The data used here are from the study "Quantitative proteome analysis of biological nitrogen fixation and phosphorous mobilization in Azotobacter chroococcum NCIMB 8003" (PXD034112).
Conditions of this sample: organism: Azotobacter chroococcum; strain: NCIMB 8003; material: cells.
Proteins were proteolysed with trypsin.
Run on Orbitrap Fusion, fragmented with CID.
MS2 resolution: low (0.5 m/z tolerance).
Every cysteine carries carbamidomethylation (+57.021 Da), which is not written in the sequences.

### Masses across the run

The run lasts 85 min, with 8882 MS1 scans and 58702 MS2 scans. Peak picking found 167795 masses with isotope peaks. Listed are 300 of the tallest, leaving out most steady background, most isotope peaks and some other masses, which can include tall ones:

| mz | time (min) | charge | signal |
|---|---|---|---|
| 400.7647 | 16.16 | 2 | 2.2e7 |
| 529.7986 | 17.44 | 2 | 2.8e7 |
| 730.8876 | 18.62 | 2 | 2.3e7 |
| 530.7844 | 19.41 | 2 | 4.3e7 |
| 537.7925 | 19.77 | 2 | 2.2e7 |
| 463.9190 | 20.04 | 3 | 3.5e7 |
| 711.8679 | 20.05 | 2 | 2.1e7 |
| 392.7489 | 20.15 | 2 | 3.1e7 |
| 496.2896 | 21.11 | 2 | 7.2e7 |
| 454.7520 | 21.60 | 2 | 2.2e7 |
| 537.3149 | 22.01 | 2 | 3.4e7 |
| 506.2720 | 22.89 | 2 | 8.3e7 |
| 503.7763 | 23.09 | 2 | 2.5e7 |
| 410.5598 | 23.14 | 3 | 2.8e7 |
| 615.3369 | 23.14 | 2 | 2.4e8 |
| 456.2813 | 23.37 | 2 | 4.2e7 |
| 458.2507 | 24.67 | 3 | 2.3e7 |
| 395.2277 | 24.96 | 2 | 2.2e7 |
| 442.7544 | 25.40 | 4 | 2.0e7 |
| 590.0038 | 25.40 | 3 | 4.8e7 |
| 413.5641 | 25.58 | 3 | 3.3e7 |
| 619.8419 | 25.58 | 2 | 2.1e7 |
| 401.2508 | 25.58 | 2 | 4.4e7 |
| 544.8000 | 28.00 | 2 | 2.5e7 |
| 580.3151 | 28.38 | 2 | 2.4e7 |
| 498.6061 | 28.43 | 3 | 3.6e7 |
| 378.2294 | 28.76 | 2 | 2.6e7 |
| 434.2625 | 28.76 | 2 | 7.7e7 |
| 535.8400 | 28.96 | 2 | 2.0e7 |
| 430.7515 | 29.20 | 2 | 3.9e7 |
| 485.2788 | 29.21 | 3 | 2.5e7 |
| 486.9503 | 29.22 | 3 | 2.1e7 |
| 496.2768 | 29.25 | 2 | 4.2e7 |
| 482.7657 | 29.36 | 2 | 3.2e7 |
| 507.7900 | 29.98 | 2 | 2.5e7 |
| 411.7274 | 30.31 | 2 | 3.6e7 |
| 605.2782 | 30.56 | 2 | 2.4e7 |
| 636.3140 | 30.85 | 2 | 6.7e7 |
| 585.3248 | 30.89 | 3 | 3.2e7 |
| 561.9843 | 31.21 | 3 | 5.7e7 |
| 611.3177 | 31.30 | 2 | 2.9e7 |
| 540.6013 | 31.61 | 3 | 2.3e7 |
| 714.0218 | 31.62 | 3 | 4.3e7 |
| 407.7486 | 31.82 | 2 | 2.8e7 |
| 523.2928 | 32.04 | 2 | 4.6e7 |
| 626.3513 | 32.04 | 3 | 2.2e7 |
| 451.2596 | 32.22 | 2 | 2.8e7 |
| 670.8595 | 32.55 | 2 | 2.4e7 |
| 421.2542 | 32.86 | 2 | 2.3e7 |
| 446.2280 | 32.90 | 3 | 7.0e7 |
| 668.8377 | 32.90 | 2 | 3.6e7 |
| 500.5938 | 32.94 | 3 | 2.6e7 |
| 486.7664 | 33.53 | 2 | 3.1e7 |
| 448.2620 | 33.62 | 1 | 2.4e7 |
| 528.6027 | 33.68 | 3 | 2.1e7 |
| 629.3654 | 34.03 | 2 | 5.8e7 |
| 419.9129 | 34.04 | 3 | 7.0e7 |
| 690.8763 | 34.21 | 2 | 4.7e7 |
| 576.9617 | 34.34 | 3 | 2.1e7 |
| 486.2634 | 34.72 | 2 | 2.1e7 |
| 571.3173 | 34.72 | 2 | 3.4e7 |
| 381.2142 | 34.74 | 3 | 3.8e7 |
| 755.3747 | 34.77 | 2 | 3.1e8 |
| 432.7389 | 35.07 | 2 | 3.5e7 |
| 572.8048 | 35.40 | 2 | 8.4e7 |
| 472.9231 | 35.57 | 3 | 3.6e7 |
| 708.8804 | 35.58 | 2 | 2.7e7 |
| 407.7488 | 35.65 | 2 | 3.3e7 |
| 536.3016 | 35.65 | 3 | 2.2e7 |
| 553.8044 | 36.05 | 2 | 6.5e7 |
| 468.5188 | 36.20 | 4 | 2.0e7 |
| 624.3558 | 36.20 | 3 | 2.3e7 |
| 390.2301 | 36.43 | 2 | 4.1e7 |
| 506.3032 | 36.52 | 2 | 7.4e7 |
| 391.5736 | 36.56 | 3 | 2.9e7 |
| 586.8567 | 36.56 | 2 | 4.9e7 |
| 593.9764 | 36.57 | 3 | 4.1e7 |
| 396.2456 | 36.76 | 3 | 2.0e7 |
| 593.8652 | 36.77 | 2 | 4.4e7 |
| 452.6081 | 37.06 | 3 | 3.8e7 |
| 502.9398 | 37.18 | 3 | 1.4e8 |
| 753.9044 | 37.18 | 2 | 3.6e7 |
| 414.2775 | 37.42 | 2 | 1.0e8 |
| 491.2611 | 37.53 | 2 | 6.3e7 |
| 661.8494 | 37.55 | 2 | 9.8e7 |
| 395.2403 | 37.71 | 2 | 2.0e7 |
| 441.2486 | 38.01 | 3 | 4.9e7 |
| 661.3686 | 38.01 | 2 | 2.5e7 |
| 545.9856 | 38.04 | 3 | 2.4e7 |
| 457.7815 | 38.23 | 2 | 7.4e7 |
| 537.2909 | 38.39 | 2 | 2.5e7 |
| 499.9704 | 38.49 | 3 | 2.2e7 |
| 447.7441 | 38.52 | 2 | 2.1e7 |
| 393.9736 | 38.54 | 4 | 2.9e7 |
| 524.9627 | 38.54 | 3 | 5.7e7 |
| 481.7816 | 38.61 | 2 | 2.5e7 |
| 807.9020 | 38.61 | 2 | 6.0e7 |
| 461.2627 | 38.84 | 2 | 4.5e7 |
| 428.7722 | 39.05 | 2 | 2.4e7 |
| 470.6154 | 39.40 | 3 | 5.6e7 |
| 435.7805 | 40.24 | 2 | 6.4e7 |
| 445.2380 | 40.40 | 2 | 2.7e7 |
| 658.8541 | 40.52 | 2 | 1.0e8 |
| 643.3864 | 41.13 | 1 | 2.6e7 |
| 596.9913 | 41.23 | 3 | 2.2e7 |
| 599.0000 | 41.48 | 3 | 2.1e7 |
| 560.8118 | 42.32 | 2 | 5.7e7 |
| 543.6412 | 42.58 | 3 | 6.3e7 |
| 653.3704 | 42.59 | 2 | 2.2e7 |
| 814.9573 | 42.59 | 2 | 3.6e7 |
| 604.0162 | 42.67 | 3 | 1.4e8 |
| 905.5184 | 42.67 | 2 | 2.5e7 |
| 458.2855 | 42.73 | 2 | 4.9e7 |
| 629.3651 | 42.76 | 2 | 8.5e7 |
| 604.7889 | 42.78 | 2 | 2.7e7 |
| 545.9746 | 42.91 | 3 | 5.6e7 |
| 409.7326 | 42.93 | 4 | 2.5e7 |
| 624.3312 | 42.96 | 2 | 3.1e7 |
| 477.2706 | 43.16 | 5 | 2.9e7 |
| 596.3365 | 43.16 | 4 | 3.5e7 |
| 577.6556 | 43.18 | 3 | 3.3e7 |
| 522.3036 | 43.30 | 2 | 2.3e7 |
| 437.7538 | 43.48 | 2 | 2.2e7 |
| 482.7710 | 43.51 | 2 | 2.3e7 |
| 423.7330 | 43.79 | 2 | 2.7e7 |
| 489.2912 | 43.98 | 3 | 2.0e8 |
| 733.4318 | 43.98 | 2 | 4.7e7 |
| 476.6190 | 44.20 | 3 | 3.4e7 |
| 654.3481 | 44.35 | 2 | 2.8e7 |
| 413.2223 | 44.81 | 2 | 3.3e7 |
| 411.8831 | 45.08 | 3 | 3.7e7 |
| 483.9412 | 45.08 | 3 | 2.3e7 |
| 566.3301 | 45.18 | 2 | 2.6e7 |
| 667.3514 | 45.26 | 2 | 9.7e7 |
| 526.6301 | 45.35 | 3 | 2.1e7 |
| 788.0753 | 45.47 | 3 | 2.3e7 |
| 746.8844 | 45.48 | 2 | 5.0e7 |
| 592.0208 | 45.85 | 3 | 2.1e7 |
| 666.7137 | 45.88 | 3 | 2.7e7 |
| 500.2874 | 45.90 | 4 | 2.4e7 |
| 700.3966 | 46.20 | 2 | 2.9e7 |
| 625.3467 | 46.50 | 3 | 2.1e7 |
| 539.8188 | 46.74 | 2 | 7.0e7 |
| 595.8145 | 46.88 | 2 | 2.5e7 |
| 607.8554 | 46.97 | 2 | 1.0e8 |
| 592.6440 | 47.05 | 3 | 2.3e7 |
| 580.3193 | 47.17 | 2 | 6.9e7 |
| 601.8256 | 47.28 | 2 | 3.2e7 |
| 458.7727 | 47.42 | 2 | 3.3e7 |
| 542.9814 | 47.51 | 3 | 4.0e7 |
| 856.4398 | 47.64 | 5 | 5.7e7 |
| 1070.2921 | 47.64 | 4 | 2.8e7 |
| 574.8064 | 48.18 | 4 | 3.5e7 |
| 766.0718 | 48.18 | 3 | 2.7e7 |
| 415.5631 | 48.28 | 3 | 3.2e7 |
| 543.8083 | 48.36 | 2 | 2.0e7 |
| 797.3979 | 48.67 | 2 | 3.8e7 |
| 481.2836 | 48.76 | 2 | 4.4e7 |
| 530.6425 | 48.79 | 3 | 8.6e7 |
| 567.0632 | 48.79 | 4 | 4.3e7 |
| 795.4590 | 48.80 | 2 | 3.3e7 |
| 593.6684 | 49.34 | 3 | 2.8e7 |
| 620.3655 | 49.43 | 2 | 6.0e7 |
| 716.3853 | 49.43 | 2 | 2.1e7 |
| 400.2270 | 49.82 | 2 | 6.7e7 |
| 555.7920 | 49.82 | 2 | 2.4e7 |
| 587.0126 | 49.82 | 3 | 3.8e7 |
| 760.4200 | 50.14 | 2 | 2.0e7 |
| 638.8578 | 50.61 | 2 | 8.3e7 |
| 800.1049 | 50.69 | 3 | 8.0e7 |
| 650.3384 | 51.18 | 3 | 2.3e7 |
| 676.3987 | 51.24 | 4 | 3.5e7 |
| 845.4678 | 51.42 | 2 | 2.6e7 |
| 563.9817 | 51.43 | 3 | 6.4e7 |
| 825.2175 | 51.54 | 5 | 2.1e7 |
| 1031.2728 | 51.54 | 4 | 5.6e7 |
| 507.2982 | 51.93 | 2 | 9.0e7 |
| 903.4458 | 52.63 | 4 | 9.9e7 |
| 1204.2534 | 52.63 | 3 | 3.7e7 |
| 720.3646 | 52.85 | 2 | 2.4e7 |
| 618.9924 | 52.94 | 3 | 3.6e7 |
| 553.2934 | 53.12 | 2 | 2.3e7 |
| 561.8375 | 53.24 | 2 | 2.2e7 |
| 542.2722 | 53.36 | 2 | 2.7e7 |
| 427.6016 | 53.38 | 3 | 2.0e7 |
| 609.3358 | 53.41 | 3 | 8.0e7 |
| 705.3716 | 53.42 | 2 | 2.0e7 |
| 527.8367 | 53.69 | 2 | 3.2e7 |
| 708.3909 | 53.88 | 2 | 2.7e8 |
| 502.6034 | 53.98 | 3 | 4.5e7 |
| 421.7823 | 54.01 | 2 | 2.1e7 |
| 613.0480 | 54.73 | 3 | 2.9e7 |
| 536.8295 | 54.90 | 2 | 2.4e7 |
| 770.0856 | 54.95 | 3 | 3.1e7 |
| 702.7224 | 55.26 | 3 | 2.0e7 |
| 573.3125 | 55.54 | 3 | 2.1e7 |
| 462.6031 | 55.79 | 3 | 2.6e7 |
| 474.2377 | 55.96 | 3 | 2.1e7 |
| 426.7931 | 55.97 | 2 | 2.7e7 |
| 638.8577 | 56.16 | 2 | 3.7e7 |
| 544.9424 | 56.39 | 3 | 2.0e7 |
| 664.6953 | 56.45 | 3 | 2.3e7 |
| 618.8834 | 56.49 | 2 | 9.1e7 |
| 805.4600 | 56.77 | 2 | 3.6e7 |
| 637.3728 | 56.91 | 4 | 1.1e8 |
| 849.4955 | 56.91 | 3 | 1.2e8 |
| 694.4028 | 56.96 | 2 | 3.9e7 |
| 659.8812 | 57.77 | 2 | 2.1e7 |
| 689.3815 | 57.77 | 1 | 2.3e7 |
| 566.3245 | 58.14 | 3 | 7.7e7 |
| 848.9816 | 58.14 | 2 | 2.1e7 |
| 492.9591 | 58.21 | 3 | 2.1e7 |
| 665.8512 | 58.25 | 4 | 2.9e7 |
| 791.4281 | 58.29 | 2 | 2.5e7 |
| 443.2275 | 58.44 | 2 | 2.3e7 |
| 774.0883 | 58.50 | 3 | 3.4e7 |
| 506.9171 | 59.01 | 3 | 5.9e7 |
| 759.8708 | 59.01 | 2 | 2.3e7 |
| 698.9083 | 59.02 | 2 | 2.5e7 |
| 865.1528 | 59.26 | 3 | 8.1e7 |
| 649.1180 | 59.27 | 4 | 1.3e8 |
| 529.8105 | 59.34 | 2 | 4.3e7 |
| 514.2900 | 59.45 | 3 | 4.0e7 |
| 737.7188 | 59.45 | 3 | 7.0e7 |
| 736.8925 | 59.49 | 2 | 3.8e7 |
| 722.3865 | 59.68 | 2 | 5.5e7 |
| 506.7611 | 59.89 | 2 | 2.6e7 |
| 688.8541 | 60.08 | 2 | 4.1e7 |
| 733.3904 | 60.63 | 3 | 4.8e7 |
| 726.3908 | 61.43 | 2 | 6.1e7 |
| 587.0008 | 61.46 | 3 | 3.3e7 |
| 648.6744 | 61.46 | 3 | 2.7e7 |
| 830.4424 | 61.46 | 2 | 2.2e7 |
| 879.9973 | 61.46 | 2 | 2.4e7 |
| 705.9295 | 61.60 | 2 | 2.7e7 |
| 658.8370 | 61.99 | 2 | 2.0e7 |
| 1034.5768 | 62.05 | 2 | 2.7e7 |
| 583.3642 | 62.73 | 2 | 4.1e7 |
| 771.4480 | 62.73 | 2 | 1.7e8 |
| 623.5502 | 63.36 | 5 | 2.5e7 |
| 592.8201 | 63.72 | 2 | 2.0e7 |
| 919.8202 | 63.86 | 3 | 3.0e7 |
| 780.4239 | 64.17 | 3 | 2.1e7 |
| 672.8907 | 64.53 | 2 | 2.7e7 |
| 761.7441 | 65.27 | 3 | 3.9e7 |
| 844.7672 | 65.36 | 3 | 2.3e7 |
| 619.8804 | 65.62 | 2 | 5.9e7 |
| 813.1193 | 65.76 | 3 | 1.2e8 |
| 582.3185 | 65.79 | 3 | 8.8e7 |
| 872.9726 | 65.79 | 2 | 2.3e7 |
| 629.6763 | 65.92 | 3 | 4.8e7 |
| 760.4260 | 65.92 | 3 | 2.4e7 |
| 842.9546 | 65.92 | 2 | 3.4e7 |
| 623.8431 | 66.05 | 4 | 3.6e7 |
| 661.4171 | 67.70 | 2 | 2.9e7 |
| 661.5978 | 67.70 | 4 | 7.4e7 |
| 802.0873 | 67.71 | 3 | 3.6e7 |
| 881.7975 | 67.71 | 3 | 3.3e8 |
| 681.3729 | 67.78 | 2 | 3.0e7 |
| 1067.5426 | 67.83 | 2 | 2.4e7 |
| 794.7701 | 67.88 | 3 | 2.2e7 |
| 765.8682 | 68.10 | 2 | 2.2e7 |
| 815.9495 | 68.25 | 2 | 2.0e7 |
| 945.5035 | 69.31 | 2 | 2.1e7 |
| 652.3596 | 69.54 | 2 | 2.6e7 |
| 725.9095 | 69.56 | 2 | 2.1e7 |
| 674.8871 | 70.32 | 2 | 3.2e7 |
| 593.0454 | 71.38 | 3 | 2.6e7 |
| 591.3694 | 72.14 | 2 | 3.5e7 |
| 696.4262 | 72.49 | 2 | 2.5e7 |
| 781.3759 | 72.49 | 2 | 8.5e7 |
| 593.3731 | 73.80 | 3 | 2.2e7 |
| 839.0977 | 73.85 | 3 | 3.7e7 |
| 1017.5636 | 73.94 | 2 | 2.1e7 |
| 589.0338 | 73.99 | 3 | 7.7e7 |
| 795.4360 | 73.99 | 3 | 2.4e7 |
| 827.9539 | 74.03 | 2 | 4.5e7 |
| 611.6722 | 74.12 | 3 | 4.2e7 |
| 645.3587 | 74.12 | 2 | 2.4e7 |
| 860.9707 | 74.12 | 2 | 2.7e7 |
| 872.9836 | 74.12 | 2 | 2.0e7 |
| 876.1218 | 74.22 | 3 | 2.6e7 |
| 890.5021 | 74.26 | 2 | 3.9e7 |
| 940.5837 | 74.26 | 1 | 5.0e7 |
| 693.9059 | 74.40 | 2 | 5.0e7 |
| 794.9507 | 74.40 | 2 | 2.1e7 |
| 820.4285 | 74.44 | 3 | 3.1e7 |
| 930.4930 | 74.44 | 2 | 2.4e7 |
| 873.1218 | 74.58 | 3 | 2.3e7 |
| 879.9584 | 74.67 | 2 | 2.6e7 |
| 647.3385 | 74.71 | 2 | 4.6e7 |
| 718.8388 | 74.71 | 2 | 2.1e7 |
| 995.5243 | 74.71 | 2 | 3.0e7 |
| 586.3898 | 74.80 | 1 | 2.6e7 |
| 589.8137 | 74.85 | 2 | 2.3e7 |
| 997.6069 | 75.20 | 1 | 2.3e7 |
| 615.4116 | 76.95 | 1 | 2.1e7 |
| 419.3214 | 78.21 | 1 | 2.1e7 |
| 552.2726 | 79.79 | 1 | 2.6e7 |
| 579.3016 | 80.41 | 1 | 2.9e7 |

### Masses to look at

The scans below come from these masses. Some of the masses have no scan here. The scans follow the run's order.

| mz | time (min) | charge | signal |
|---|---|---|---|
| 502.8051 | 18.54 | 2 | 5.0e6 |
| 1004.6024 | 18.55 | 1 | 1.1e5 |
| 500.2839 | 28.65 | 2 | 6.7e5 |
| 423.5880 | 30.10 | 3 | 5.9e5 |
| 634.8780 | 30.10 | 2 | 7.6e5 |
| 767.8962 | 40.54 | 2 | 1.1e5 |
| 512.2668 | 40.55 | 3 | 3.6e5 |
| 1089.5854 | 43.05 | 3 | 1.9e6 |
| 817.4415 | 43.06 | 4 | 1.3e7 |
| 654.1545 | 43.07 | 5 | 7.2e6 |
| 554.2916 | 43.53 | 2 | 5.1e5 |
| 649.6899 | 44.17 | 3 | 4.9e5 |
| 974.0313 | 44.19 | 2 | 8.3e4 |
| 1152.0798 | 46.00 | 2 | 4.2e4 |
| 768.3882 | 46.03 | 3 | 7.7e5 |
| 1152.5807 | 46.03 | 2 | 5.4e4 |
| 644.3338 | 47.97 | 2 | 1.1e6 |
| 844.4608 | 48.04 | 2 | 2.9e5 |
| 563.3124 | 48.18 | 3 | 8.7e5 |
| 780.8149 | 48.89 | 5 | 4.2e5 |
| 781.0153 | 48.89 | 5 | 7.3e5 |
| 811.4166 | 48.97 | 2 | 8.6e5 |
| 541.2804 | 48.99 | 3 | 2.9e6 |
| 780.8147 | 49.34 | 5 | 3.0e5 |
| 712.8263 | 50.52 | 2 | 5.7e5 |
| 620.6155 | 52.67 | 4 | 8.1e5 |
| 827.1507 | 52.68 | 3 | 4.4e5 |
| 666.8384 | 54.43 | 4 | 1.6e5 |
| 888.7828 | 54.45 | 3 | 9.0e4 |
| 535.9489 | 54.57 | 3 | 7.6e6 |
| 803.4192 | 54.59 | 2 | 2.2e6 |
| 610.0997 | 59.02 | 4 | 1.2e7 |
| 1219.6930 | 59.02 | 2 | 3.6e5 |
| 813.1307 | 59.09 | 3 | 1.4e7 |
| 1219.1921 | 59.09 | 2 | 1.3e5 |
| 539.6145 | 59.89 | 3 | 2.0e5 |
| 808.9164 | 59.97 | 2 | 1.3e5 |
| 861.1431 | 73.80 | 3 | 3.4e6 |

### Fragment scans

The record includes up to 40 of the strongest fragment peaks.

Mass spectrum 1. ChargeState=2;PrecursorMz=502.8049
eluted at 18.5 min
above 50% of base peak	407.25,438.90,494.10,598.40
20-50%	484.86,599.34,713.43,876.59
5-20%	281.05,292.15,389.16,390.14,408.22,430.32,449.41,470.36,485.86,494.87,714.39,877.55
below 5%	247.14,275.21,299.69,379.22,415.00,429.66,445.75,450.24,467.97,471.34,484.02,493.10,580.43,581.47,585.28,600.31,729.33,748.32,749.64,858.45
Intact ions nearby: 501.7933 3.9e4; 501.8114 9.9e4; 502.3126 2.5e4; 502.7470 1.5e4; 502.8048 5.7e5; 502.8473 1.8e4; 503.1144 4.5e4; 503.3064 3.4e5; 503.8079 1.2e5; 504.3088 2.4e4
Candidate: KYDPVVRK (98%)
Fragment matches: {"598.40": "y5", "299.69": "y5^2", "713.43": "y6", "876.59": "y7", "438.90": "y7^2", "292.15": "b2", "407.25": "b3", "580.43": "y5-H2O", "275.21": "b2-NH3", "389.16": "b3-H2O", "390.14": "b3-NH3", "585.28": "b5-H2O", "379.22": "a3", "494.10": "p-H2O^2", "408.22": "b3 M+1", "599.34": "y5 M+1", "714.39": "y6 M+1", "877.55": "y7 M+1"}

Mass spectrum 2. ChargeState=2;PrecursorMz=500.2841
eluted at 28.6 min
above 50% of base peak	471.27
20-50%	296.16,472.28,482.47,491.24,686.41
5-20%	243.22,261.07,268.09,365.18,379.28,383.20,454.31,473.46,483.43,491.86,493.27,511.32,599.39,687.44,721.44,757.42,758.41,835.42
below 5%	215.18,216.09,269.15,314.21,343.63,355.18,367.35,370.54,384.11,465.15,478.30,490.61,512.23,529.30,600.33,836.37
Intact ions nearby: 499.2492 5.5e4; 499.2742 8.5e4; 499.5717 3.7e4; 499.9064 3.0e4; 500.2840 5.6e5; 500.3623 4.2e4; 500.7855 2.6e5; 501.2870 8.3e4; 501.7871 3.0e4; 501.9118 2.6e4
Candidate: ELASQPLNK (99%)
Fragment matches: {"261.07": "y2", "471.27": "y4", "599.39": "y5", "686.41": "y6", "757.42": "y7", "379.28": "y7^2", "314.21": "b3", "529.30": "b5", "454.31": "y4-NH3", "296.16": "b3-H2O", "383.20": "b4-H2O", "511.32": "b5-H2O", "721.44": "b7-H2O", "835.42": "b8-H2O", "215.18": "a2", "491.24": "p-H2O^2", "384.11": "b4-H2O M+1", "472.28": "y4 M+1", "600.33": "y5 M+1", "687.44": "y6 M+1", "758.41": "y7 M+1"}

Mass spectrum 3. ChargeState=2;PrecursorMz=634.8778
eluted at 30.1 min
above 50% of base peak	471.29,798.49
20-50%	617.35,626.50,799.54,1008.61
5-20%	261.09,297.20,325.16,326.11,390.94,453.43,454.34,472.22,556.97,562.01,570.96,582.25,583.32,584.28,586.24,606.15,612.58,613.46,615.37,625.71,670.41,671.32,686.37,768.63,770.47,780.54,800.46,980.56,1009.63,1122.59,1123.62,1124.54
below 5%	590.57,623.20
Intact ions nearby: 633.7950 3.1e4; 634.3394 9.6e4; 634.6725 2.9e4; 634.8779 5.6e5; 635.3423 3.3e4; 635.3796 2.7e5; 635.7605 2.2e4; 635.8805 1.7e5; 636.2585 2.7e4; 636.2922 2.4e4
Relative to scan 2, the neutral mass is about 269.19 Da heavier. Recurring here: scan 2's y2, y4 and y6. Moved by the same mass: that scan's b3 to 583.32 (b5 here), b5 to 798.49 (b7 here).
Candidate: LRELASQPLNK (98%)
Fragment matches: {"261.09": "y2", "471.29": "y4", "686.37": "y6", "583.32": "b5", "670.41": "b6", "798.49": "b7", "1008.61": "b9", "1122.59": "b10", "454.34": "y4-NH3", "582.25": "y5-NH3", "780.54": "b7-H2O", "770.47": "a7", "980.56": "a9", "625.71": "p-H2O^2", "472.22": "y4 M+1", "584.28": "b5 M+1", "799.54": "b7 M+1", "1009.63": "b9 M+1"}

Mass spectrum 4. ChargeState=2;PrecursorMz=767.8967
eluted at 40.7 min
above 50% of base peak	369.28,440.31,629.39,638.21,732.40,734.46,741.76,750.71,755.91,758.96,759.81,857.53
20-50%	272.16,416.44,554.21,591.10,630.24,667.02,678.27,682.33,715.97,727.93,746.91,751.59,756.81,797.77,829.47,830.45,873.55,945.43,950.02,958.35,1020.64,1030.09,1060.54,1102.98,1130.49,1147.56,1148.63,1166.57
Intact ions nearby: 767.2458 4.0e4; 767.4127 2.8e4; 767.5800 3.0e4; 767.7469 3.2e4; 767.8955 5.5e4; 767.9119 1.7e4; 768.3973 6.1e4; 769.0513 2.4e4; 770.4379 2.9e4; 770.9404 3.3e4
Candidate: FLQSDDFKNAPPR (99%)
Fragment matches: {"272.16": "y2", "369.28": "y3", "440.31": "y4", "554.21": "y5", "682.33": "y6", "829.47": "y7", "1166.57": "b10", "758.96": "p-H2O^2"}

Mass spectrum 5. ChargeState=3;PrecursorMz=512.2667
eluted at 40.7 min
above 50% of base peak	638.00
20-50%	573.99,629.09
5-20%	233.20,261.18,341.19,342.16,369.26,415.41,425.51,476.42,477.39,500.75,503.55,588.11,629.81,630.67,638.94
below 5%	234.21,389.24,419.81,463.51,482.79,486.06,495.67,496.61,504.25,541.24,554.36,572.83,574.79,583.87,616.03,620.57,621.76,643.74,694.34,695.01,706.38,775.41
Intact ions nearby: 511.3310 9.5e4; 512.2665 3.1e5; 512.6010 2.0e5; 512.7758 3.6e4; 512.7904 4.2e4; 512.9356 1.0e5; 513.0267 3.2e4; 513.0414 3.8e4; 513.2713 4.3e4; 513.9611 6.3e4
Candidate: FLQSDDFKNAPPR (99%)
Fragment matches: {"369.26": "y3", "554.36": "y5", "415.41": "y7^2", "573.99": "y10^2", "638.00": "y11^2", "261.18": "b2", "389.24": "b3", "476.42": "b4", "706.38": "b6", "583.87": "b10^2", "629.09": "y11-H2O^2", "233.20": "a2"}

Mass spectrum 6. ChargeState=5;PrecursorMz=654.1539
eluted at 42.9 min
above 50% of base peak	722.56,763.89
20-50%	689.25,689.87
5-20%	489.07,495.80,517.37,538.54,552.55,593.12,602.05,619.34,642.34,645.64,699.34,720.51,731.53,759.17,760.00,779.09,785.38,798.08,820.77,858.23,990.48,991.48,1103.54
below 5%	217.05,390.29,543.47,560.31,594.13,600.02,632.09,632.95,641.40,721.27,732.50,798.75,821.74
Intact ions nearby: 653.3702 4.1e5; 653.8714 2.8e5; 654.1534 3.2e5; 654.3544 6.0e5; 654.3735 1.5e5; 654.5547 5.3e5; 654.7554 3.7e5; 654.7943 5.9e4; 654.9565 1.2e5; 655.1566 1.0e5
Candidate: SEEETKTAGGIVLPGSAAEKPNRGEVVAVGTGR (99%)
Fragment matches: {"390.29": "y4", "489.07": "y5", "560.31": "y6", "720.51": "y14^2", "820.77": "y16^2", "689.25": "y21^3", "722.56": "y22^3", "798.08": "y25^3", "217.05": "b2", "990.48": "b10", "495.80": "b10^2", "1103.54": "b11", "552.55": "b11^2", "602.05": "b12^2", "641.40": "y7-H2O", "642.34": "y7-NH3", "645.64": "y20-H2O^3", "991.48": "b10 M+1"}

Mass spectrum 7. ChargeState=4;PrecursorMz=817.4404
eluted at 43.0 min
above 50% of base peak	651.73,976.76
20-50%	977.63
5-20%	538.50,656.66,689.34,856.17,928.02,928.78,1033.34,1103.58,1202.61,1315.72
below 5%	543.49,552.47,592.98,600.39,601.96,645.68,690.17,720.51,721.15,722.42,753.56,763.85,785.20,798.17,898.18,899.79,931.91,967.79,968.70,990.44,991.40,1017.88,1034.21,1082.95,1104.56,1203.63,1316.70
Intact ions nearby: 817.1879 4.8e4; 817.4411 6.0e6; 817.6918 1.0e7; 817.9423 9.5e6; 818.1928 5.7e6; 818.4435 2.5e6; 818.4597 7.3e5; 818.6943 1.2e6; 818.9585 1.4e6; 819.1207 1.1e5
The same neutral mass as scan 6, in a different charge state and at about the same time. Recurring here: scan 6's b10, b11, b11^2, b12^2, y14^2 and y21^3.
Candidate: SEEETKTAGGIVLPGSAAEKPNRGEVVAVGTGR (90%)
Fragment matches: {"720.51": "y14^2", "856.17": "y17^2", "899.79": "y18^2", "928.02": "y19^2", "976.76": "y20^2", "651.73": "y20^3", "1033.34": "y21^2", "689.34": "y21^3", "990.44": "b10", "1103.58": "b11", "552.47": "b11^2", "1202.61": "b12", "601.96": "b12^2", "1315.72": "b13", "991.40": "b10 M+1", "1104.56": "b11 M+1", "1203.63": "b12 M+1", "1316.70": "b13 M+1"}

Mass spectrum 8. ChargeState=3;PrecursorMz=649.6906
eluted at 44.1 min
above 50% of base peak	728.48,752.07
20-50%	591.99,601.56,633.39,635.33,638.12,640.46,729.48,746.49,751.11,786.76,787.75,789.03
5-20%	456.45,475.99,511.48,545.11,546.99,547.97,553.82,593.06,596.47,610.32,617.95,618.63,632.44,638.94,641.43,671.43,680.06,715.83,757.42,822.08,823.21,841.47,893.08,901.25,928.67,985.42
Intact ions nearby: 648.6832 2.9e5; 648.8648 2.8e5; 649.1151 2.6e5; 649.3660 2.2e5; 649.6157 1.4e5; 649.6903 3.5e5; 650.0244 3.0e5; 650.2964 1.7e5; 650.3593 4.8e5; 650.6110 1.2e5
Candidate: SRIYADNAQSIGNTPLVK (90%)
Fragment matches: {"456.45": "y4", "671.43": "y6", "728.48": "y7", "841.47": "y8", "928.67": "y9", "553.82": "b10^2", "610.32": "b11^2", "746.49": "b14^2", "901.25": "b17^2", "601.56": "b11-H2O^2", "729.48": "y7 M+1"}

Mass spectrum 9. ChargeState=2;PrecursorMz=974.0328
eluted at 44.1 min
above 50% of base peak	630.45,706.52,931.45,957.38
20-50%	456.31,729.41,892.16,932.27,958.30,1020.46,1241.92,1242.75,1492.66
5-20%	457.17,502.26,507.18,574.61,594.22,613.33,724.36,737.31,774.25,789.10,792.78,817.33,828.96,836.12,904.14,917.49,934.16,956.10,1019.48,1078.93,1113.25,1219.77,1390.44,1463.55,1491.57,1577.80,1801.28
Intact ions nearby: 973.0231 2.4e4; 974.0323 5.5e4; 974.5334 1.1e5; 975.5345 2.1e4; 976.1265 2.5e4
Candidate: SRIYADNAQSIGNTPLVK (90%)
Fragment matches: {"456.31": "y4", "1241.92": "y12", "706.52": "b6", "1019.48": "b9", "1219.77": "b11", "1801.28": "b17", "502.26": "b4-H2O", "574.61": "b5-NH3", "892.16": "b17-H2O^2", "457.17": "y4 M+1", "1242.75": "y12 M+1"}

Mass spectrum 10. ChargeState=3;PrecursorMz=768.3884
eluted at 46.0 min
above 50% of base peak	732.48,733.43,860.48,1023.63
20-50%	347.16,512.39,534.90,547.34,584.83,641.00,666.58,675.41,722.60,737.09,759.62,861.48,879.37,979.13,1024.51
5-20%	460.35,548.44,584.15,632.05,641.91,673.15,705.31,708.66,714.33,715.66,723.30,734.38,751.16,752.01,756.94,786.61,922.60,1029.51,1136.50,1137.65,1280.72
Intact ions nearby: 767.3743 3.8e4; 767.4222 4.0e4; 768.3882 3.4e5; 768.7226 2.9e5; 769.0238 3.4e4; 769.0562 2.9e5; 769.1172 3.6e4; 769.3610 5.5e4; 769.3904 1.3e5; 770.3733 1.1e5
Candidate: VNHTGEVCAQALYQGQSLTAR (99%)
Fragment matches: {"347.16": "y3", "460.35": "y4", "547.34": "y5", "675.41": "y6", "732.48": "y7", "860.48": "y8", "1023.63": "y9", "512.39": "y9^2", "1136.50": "y10", "584.15": "b11^2", "1280.72": "b12", "641.00": "b12^2", "722.60": "b13^2", "786.61": "b14^2", "922.60": "b17^2", "979.13": "b18^2", "1029.51": "b19^2", "632.05": "b12-H2O^2", "879.37": "b16^2 or b8-H2O", "548.44": "y5 M+1", "733.43": "y7 M+1", "861.48": "y8 M+1", "1024.51": "y9 M+1"}

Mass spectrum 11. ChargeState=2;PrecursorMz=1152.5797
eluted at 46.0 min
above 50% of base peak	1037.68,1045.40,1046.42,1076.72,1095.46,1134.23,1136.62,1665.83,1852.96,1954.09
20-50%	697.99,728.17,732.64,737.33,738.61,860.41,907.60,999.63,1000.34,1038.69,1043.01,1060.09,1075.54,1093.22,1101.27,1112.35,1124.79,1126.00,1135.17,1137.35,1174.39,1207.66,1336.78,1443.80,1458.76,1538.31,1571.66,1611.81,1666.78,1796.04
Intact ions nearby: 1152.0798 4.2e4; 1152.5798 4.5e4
Candidate: VNHTGEVCAQALYQGQSLTAR selected as M+1 (90%)
Fragment matches: {"860.41": "y8", "1136.62": "y10", "1207.66": "y11", "1665.83": "y15", "1045.40": "y19^2", "737.33": "b7", "1443.80": "b13", "1571.66": "b14", "1666.78": "y15 M+1"}

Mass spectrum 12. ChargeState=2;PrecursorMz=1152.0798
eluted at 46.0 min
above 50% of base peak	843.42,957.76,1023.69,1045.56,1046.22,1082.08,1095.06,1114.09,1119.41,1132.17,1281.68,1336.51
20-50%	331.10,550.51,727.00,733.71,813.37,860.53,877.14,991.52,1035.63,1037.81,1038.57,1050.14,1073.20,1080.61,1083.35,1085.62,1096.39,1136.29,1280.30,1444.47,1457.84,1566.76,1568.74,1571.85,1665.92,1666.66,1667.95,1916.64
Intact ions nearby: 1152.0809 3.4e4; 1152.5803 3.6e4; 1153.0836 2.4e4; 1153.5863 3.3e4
Candidate: VNHTGEVCAQALYQGQSLTAR (90%)
Fragment matches: {"860.53": "y8", "1023.69": "y9", "1566.76": "y14", "1665.92": "y15", "1045.56": "y19^2", "1096.39": "b10", "1571.85": "b14"}

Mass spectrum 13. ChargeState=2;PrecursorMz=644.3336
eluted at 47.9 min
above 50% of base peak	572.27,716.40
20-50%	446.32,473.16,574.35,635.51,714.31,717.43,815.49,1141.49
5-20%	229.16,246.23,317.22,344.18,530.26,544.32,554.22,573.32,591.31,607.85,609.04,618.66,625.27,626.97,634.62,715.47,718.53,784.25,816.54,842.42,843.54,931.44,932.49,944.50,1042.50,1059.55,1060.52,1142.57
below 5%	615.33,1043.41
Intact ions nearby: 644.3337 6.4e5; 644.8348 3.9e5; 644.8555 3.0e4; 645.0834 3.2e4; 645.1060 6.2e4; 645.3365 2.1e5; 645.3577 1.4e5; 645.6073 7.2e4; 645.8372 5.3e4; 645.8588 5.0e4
Candidate: DLDEVAAQEAVK (99%)
Fragment matches: {"246.23": "y2", "317.22": "y3", "446.32": "y4", "574.35": "y5", "716.40": "y7", "815.49": "y8", "944.50": "y9", "1059.55": "y10", "530.26": "y10^2", "344.18": "b3", "473.16": "b4", "572.27": "b5", "714.31": "b7", "842.42": "b8", "1042.50": "b10", "1141.49": "b11", "554.22": "b5-H2O", "625.27": "b6-H2O", "544.32": "a5", "615.33": "a6", "635.51": "p-H2O^2", "573.32": "b5 M+1", "715.47": "b7 M+1", "717.43": "y7 M+1", "816.54": "y8 M+1", "843.54": "b8 M+1", "1043.41": "b10 M+1", "1060.52": "y10 M+1", "1142.57": "b11 M+1"}

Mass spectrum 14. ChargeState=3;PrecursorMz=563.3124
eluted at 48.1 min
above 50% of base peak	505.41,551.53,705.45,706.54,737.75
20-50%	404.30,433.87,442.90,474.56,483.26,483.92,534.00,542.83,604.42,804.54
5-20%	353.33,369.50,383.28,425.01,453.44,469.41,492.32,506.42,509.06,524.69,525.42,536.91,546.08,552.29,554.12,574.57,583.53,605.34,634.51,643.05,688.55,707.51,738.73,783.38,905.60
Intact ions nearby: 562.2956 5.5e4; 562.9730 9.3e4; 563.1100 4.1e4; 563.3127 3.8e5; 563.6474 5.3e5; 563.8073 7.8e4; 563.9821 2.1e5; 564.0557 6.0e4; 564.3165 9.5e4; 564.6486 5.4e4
Candidate: QFVHDGVTVTVTGISK (90%)
Fragment matches: {"404.30": "y4", "505.41": "y5", "604.42": "y6", "705.45": "y7", "353.33": "y7^2", "804.54": "y8", "905.60": "y9", "453.44": "y9^2", "783.38": "b7", "442.90": "b8^2", "492.32": "b9^2", "542.83": "b10^2", "643.05": "b12^2", "433.87": "b8-H2O^2", "483.26": "b9-H2O^2", "534.00": "b10-H2O^2", "583.53": "b11-H2O^2", "506.42": "y5 M+1", "605.34": "y6 M+1", "706.54": "y7 M+1"}

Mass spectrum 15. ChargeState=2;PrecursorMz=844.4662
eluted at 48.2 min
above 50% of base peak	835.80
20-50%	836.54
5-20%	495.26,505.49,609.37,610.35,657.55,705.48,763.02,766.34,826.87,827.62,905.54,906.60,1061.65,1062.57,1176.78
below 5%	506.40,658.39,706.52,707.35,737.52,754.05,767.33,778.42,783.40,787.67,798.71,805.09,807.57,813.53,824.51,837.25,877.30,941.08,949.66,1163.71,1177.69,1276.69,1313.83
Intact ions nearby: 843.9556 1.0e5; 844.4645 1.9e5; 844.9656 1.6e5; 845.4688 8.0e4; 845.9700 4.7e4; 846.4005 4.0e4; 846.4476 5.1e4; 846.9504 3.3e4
Same neutral mass as scan 14, at another charge and at about the same time. Shared peaks include scan 14's b7, y5, y7 and y9.
Candidate: QFVHDGVTVTVTGISK (90%)
Fragment matches: {"505.49": "y5", "705.48": "y7", "905.54": "y9", "1061.65": "y11", "1176.78": "y12", "657.55": "y13^2", "783.40": "b7", "787.67": "y8-NH3", "495.26": "b4-NH3", "609.37": "b5-H2O", "610.35": "b5-NH3", "766.34": "b7-NH3", "835.80": "p-H2O^2", "706.52": "y7 M+1", "767.33": "b7-NH3 M+1", "1177.69": "y12 M+1"}

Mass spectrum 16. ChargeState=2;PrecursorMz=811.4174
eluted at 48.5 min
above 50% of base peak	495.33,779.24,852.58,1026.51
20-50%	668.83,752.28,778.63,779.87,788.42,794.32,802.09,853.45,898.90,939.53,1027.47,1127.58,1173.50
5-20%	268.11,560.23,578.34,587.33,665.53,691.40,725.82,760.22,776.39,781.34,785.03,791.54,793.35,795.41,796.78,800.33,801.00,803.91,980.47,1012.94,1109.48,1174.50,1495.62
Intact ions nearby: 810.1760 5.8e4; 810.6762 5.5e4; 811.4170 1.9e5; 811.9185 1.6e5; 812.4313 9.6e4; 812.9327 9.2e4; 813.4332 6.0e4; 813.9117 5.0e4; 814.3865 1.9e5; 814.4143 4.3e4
Candidate: ATIYFSSPLM[Oxidation]PHNK (99%)
Fragment matches: {"495.33": "y4", "852.58": "y7", "939.53": "y8", "1026.51": "y9", "1173.50": "y10", "587.33": "y10^2", "668.83": "y11^2", "980.47": "b9", "1127.58": "b10", "268.11": "b3-H2O", "578.34": "b5-H2O", "1109.48": "b10-H2O", "853.45": "y7 M+1", "1027.47": "y9 M+1", "1174.50": "y10 M+1"}

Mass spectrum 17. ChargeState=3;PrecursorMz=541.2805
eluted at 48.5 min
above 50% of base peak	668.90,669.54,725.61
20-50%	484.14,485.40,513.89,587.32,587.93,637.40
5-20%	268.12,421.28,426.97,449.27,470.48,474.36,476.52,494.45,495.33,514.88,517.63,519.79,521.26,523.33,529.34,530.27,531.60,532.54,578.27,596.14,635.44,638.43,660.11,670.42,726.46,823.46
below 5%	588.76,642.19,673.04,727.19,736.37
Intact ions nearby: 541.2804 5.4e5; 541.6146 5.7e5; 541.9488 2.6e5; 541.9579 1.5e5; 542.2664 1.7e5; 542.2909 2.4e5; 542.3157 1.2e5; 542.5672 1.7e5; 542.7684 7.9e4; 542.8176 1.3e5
Candidate: ATIYFSSPLM[Oxidation]PHNK (99%)
Fragment matches: {"642.19": "y5", "426.97": "y7^2", "470.48": "y8^2", "513.89": "y9^2", "587.32": "y10^2", "668.90": "y11^2", "725.61": "y12^2", "484.14": "y12^3", "449.27": "b4", "596.14": "b5", "268.12": "b3-H2O", "421.28": "a4"}

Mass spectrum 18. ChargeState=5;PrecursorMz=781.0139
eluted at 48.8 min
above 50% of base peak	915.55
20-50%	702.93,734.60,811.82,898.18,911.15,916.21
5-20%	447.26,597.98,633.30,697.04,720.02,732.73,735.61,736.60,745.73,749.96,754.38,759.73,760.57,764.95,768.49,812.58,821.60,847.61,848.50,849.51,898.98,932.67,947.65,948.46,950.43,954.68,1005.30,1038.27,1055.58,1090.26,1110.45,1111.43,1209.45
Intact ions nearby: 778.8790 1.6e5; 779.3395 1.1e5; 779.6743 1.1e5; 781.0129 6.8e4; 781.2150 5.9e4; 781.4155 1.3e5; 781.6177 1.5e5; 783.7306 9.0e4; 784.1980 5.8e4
Candidate: NKPHVNVGTIGHVDHGKTTLTAALTKVCSETWGGSAR selected as M+1 (50%) or N[Deamidated]KPHVNVGTIGHVDHGKTTLTAALTKVCSETWGGSAR (25%) or NKPHVN[Deamidated]VGTIGHVDHGKTTLTAALTKVCSETWGGSAR (10%)
Fragment matches, assuming the first: {"447.26": "y5", "633.30": "y6", "950.43": "y9", "1110.45": "y10", "1209.45": "y11", "720.02": "y13^2", "847.61": "y16^2", "954.68": "y18^2", "1005.30": "y19^2", "1055.58": "y20^2", "1038.27": "y30^3", "702.93": "b20^3", "736.60": "b21^3", "821.60": "b24^3", "1090.26": "b31^3", "811.82": "y23^3 or y15^2", "898.18": "b26^3 or y17^2", "947.65": "b9 or y27^3", "1111.43": "y10 M+1"}

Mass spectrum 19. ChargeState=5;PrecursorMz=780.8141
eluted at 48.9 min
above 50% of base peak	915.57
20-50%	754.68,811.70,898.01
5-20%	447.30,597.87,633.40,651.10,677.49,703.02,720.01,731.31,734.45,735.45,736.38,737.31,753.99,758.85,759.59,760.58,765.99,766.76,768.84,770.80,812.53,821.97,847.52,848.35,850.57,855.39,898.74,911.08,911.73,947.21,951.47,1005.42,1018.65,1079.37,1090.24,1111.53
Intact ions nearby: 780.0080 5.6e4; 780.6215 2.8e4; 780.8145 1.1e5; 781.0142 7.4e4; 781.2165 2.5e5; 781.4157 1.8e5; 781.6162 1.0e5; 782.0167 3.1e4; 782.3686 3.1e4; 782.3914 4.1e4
Candidate: NKPHVNVGTIGHVDHGKTTLTAALTKVCSETWGGSAR (90%)
Fragment matches: {"447.30": "y5", "633.40": "y6", "734.45": "y7", "720.01": "y13^2", "847.52": "y16^2", "1005.42": "y19^2", "765.99": "y22^3", "677.49": "b13^2", "703.02": "b20^3", "855.39": "b25^3", "1090.24": "b31^3", "898.01": "y17^2 or b26^3"}

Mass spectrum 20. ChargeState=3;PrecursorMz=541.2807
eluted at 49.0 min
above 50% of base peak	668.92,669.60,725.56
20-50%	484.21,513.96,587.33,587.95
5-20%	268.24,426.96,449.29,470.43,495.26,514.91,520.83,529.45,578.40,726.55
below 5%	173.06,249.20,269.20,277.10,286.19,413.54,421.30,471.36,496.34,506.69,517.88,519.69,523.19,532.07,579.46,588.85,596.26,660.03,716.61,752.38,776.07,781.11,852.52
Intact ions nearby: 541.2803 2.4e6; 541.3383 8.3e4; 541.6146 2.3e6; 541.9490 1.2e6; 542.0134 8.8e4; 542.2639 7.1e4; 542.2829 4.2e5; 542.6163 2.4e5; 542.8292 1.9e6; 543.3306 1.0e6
Same neutral mass as scan 16, in a different charge state. Shared peaks include scan 16's y4, y7, y10^2 and y11^2.
Candidate: ATIYFSSPLM[Oxidation]PHNK (99%)
Fragment matches: {"495.26": "y4", "852.52": "y7", "426.96": "y7^2", "470.43": "y8^2", "513.96": "y9^2", "587.33": "y10^2", "668.92": "y11^2", "725.56": "y12^2", "484.21": "y12^3", "776.07": "y13^2", "173.06": "b2", "286.19": "b3", "449.29": "b4", "596.26": "b5", "268.24": "b3-H2O", "496.34": "y4 M+1"}

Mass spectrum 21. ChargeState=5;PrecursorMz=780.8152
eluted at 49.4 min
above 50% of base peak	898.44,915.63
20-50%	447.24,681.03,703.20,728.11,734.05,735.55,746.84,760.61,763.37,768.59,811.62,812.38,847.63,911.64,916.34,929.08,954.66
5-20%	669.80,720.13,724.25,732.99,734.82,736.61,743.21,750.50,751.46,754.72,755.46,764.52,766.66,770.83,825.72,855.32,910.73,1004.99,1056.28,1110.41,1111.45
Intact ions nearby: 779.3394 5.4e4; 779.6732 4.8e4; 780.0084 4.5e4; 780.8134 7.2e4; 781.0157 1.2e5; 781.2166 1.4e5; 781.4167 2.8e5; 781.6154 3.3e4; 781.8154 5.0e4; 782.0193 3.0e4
The same precursor as scan 19. Recurring here: scan 19's b25^3, y5, y16^2 and y19^2.
Candidate: NKPHVNVGTIGHVDHGKTTLTAALTKVCSETWGGSAR (90%)
Fragment matches: {"447.24": "y5", "1110.41": "y10", "847.63": "y16^2", "954.66": "y18^2", "1004.99": "y19^2", "746.84": "y21^3", "811.62": "y23^3", "855.32": "b25^3", "1111.45": "y10 M+1"}

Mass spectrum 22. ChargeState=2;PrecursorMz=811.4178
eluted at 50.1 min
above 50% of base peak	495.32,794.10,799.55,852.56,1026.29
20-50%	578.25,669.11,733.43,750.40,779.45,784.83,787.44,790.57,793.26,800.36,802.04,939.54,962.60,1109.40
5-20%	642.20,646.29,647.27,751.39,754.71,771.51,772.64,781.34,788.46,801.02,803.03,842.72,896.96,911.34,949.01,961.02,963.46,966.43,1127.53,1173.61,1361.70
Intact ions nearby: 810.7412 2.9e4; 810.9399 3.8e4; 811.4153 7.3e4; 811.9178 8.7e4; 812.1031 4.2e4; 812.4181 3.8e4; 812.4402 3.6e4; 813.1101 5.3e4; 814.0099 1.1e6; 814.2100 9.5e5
The same neutral mass as scan 20, in a different charge state. Recurring here: scan 20's y4, y7 and y11^2.
Candidate: ATIYFSSPLM[Oxidation]PHNK (99%)
Fragment matches: {"495.32": "y4", "642.20": "y5", "852.56": "y7", "939.54": "y8", "1026.29": "y9", "1173.61": "y10", "669.11": "y11^2", "1127.53": "b10", "1361.70": "b12", "578.25": "b5-H2O", "962.60": "b9-H2O", "802.04": "p-H2O^2", "963.46": "b9-H2O M+1"}

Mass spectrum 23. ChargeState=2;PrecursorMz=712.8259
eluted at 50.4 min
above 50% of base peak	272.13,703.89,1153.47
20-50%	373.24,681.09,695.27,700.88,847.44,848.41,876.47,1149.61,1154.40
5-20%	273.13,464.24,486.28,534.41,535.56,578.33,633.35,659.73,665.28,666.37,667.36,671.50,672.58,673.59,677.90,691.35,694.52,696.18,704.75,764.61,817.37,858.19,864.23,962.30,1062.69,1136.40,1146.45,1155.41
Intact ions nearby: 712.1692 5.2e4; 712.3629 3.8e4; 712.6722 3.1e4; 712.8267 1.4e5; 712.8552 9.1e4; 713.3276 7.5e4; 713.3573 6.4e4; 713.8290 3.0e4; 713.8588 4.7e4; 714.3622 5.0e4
Candidate: FMGQNPSEFDPR (90%)
Fragment matches: {"272.13": "y2", "534.41": "y4", "847.44": "y7", "1146.45": "y10", "464.24": "b4", "578.33": "b5", "1153.47": "b10", "1136.40": "b10-NH3", "703.89": "p-H2O^2", "848.41": "y7 M+1", "1154.40": "b10 M+1"}

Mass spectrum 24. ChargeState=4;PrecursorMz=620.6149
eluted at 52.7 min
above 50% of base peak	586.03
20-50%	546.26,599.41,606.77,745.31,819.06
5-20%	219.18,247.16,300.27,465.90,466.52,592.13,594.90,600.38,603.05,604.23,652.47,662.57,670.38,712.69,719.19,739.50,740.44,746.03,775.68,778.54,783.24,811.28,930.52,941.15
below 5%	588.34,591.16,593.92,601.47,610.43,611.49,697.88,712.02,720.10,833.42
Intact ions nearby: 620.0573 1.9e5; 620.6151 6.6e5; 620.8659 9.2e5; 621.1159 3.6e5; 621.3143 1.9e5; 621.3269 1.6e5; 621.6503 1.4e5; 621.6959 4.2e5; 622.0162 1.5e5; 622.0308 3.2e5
Candidate: FVVKVVNQELHKGAPYAPLLEK (99%)
Fragment matches: {"599.41": "y5", "300.27": "y5^2", "670.38": "y6", "833.42": "y7", "930.52": "y8", "465.90": "y8^2", "593.92": "y11^2", "662.57": "y12^2", "719.19": "y13^2", "783.24": "y14^2", "745.31": "y20^3", "247.16": "b2", "775.68": "b14^2", "604.23": "b16^3", "941.15": "b17^2", "652.47": "y6-H2O", "219.18": "a2", "600.38": "y5 M+1"}

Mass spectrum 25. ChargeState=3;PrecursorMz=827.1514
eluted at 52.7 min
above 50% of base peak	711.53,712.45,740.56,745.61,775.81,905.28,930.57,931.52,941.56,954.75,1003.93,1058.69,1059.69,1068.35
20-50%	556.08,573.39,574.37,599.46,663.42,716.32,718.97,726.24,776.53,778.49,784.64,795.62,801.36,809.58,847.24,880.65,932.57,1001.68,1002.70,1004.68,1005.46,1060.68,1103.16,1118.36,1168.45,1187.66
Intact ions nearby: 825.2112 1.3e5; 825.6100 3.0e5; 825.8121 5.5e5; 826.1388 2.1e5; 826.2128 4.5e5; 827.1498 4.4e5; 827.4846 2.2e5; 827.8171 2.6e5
Same neutral mass as scan 24, in a different charge state and at about the same time. Recurring here: that scan's b14^2, y5, y8 and y13^2.
Candidate: FVVKVVNQELHKGAPYAPLLEK (90%)
Fragment matches: {"599.46": "y5", "930.57": "y8", "1001.68": "y9", "1058.69": "y10", "718.97": "y13^2", "1003.93": "y18^2", "573.39": "b5", "711.53": "b12^2", "775.81": "b14^2", "778.49": "y21^3 or b21^3"}

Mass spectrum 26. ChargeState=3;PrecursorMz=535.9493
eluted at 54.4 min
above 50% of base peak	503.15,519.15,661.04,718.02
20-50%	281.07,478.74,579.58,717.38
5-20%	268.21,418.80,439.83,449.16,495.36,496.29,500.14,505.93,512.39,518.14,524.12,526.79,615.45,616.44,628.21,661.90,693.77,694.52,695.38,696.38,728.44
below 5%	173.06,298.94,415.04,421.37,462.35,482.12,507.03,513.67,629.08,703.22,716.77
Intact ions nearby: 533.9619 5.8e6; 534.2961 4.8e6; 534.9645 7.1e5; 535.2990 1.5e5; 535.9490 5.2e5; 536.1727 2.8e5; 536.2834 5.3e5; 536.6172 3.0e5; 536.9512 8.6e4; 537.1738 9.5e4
Against scan 17, the neutral mass is about 15.99 Da lighter. Recurring here: that scan's b4. Moved by the same mass, divided by the ion's charge: scan 17's y7^2 to 418.80, y8^2 to 462.35, y9^2 to 505.93, y10^2 to 579.58, y11^2 to 661.04.
Candidate: ATIYFSSPLMPHNK (99%)
Fragment matches: {"495.36": "y4", "418.80": "y7^2", "462.35": "y8^2", "505.93": "y9^2", "579.58": "y10^2", "661.04": "y11^2", "717.38": "y12^2", "478.74": "y12^3", "173.06": "b2", "449.16": "b4", "268.21": "b3-H2O"}

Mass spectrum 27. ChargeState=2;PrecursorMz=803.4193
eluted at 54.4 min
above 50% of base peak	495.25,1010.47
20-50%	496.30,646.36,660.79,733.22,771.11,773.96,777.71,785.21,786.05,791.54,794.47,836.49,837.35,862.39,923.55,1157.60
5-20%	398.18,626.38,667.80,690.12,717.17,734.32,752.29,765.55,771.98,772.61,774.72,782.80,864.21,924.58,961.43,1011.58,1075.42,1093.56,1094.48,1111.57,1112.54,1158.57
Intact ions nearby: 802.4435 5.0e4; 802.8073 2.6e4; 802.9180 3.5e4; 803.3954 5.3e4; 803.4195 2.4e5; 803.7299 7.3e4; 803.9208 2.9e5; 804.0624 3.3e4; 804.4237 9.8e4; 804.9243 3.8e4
Compared with scan 16, this peptide measures about 16.00 Da lighter. The peaks in common include scan 16's y4. Moved by the same mass: that scan's b10 to 1111.57, y7 to 836.49, y8 to 923.55, y9 to 1010.47, y10 to 1157.60.
Candidate: ATIYFSSPLMPHNK (99%)
Fragment matches: {"398.18": "y3", "495.25": "y4", "626.38": "y5", "836.49": "y7", "923.55": "y8", "1010.47": "y9", "1157.60": "y10", "660.79": "y11^2", "1111.57": "b10", "752.29": "b7-H2O", "1093.56": "b10-H2O", "794.47": "p-H2O^2", "496.30": "y4 M+1", "837.35": "y7 M+1", "924.58": "y8 M+1", "1011.58": "y9 M+1", "1094.48": "b10-H2O M+1", "1112.54": "b10 M+1", "1158.57": "y10 M+1"}

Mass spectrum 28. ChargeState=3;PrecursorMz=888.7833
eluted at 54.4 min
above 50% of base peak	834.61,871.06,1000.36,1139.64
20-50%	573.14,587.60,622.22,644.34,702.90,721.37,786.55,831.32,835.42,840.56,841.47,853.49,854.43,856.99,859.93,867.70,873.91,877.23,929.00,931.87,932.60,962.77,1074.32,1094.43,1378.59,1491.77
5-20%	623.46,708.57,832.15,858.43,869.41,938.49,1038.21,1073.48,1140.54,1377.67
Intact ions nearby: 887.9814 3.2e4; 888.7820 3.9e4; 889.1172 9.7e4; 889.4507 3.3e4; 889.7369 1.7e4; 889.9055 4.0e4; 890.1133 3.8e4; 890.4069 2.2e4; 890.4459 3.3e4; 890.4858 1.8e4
Candidate: SSNVMFHYQPADNPNKIVNLGYR (90%)
Fragment matches: {"622.22": "y5", "721.37": "y6", "834.61": "y7", "962.77": "y8", "644.34": "y11^2", "931.87": "y16^2", "1000.36": "y17^2", "1073.48": "y18^2", "859.93": "y22^3", "1094.43": "b9", "1377.67": "b12", "1491.77": "b13", "938.49": "a8", "835.42": "y7 M+1"}

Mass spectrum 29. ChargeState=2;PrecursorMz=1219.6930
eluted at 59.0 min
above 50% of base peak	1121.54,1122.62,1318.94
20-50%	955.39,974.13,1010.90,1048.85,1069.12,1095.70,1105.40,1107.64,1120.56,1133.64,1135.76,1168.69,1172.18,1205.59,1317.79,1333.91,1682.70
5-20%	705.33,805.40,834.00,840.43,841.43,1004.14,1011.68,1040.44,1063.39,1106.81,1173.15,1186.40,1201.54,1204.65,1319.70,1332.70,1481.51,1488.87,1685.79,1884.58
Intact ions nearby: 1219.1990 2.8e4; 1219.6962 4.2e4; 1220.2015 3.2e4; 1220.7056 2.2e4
Candidate: STVLPGTVHNVVIPALEQYSGKK selected as M+1 (60%)
Fragment matches: {"1120.56": "y10", "1332.70": "y12", "1204.65": "b12", "1317.79": "b13"}

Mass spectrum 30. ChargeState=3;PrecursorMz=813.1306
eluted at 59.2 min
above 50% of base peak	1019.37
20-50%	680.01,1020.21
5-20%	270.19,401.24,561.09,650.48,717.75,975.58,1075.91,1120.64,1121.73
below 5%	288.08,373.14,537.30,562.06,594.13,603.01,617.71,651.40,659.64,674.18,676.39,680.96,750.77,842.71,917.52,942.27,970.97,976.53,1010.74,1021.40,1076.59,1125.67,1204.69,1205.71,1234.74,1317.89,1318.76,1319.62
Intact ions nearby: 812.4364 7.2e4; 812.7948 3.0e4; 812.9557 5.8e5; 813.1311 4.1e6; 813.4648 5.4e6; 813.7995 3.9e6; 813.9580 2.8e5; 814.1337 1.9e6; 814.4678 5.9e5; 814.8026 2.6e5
Candidate: STVLPGTVHNVVIPALEQYSGKK (90%)
Fragment matches: {"1120.64": "y10", "561.09": "y10^2", "617.71": "y11^2", "1019.37": "y19^2", "680.01": "y19^3", "1075.91": "y20^2", "717.75": "y20^3", "750.77": "y21^3", "288.08": "b3", "1204.69": "b12", "603.01": "b12^2", "1317.89": "b13", "270.19": "b3-H2O", "650.48": "b13-H2O^2", "1121.73": "y10 M+1", "1205.71": "b12 M+1", "1318.76": "b13 M+1"}

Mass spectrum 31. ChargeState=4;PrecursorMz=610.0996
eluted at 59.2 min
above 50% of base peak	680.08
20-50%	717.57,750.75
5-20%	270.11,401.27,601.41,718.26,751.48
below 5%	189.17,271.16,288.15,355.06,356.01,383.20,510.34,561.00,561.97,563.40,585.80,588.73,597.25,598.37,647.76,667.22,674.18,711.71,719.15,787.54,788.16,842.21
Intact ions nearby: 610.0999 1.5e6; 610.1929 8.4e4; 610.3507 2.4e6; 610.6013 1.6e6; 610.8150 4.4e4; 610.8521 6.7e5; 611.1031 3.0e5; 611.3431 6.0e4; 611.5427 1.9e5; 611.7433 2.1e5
The same neutral mass as scan 30, at another charge and at about the same time. The peaks in common include scan 30's b3, y19^3, y20^3 and y21^3.
Candidate: STVLPGTVHNVVIPALEQYSGKK (90%)
Fragment matches: {"647.76": "y18^3", "680.08": "y19^3", "717.57": "y20^3", "750.75": "y21^3", "288.15": "b3", "270.11": "b3-H2O", "383.20": "b4-H2O"}

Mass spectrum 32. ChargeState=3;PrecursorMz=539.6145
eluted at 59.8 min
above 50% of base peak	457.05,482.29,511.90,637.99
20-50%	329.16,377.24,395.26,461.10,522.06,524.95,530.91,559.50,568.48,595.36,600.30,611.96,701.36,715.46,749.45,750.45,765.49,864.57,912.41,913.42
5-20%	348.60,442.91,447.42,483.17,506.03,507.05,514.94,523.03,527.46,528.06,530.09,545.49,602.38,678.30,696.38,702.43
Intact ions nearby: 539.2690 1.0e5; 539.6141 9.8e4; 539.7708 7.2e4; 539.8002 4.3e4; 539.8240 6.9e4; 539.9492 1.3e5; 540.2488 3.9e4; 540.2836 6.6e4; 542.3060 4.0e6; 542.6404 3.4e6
Candidate: YRPFDELTLSYGR (99%)
Fragment matches: {"395.26": "y3", "482.29": "y4", "595.36": "y5", "696.38": "y6", "348.60": "y6^2", "527.46": "y9^2", "511.90": "b8^2", "568.48": "b9^2", "611.96": "b10^2", "377.24": "y3-H2O", "559.50": "b9-H2O^2", "483.17": "y4 M+1"}

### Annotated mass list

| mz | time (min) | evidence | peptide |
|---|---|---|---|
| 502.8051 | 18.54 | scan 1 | KYDPVVRK |
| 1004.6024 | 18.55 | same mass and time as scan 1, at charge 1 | KYDPVVRK |
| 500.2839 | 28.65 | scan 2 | ELASQPLNK |
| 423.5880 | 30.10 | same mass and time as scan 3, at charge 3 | LRELASQPLNK |
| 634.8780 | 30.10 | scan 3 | LRELASQPLNK |
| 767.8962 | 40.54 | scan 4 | FLQSDDFKNAPPR |
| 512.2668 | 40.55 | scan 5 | FLQSDDFKNAPPR |
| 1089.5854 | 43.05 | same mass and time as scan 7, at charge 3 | SEEETKTAGGIVLPGSAAEKPNRGEVVAVGTGR |
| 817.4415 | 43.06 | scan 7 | SEEETKTAGGIVLPGSAAEKPNRGEVVAVGTGR |
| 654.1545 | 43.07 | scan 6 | SEEETKTAGGIVLPGSAAEKPNRGEVVAVGTGR |
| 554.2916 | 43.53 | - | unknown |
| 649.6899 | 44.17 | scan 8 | SRIYADNAQSIGNTPLVK |
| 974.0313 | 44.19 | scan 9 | SRIYADNAQSIGNTPLVK |
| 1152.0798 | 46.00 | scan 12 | VNHTGEVCAQALYQGQSLTAR |
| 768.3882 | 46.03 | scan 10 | VNHTGEVCAQALYQGQSLTAR |
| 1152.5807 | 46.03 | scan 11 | VNHTGEVCAQALYQGQSLTAR selected as M+1 |
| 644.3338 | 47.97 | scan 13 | DLDEVAAQEAVK |
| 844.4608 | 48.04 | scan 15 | QFVHDGVTVTVTGISK |
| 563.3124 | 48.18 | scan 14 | QFVHDGVTVTVTGISK |
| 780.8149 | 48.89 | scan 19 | NKPHVNVGTIGHVDHGKTTLTAALTKVCSETWGGSAR |
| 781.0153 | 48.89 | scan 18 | NKPHVNVGTIGHVDHGKTTLTAALTKVCSETWGGSAR selected as M+1 (modification uncertain) |
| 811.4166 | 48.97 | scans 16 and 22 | ATIYFSSPLM[Oxidation]PHNK |
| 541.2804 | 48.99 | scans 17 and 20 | ATIYFSSPLM[Oxidation]PHNK |
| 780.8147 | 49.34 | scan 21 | NKPHVNVGTIGHVDHGKTTLTAALTKVCSETWGGSAR |
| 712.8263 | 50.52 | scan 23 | FMGQNPSEFDPR |
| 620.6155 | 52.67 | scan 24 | FVVKVVNQELHKGAPYAPLLEK |
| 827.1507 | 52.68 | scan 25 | FVVKVVNQELHKGAPYAPLLEK |
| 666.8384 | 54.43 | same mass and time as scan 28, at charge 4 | SSNVMFHYQPADNPNKIVNLGYR |
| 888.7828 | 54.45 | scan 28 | SSNVMFHYQPADNPNKIVNLGYR |
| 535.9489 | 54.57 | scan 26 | ATIYFSSPLMPHNK |
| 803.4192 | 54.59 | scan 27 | ATIYFSSPLMPHNK |
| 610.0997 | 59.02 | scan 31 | STVLPGTVHNVVIPALEQYSGKK |
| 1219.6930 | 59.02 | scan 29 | STVLPGTVHNVVIPALEQYSGKK selected as M+1 (uncertain) |
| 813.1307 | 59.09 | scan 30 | STVLPGTVHNVVIPALEQYSGKK |
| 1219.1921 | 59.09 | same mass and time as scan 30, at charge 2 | STVLPGTVHNVVIPALEQYSGKK |
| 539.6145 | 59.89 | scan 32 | YRPFDELTLSYGR |
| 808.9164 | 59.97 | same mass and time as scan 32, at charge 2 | YRPFDELTLSYGR |
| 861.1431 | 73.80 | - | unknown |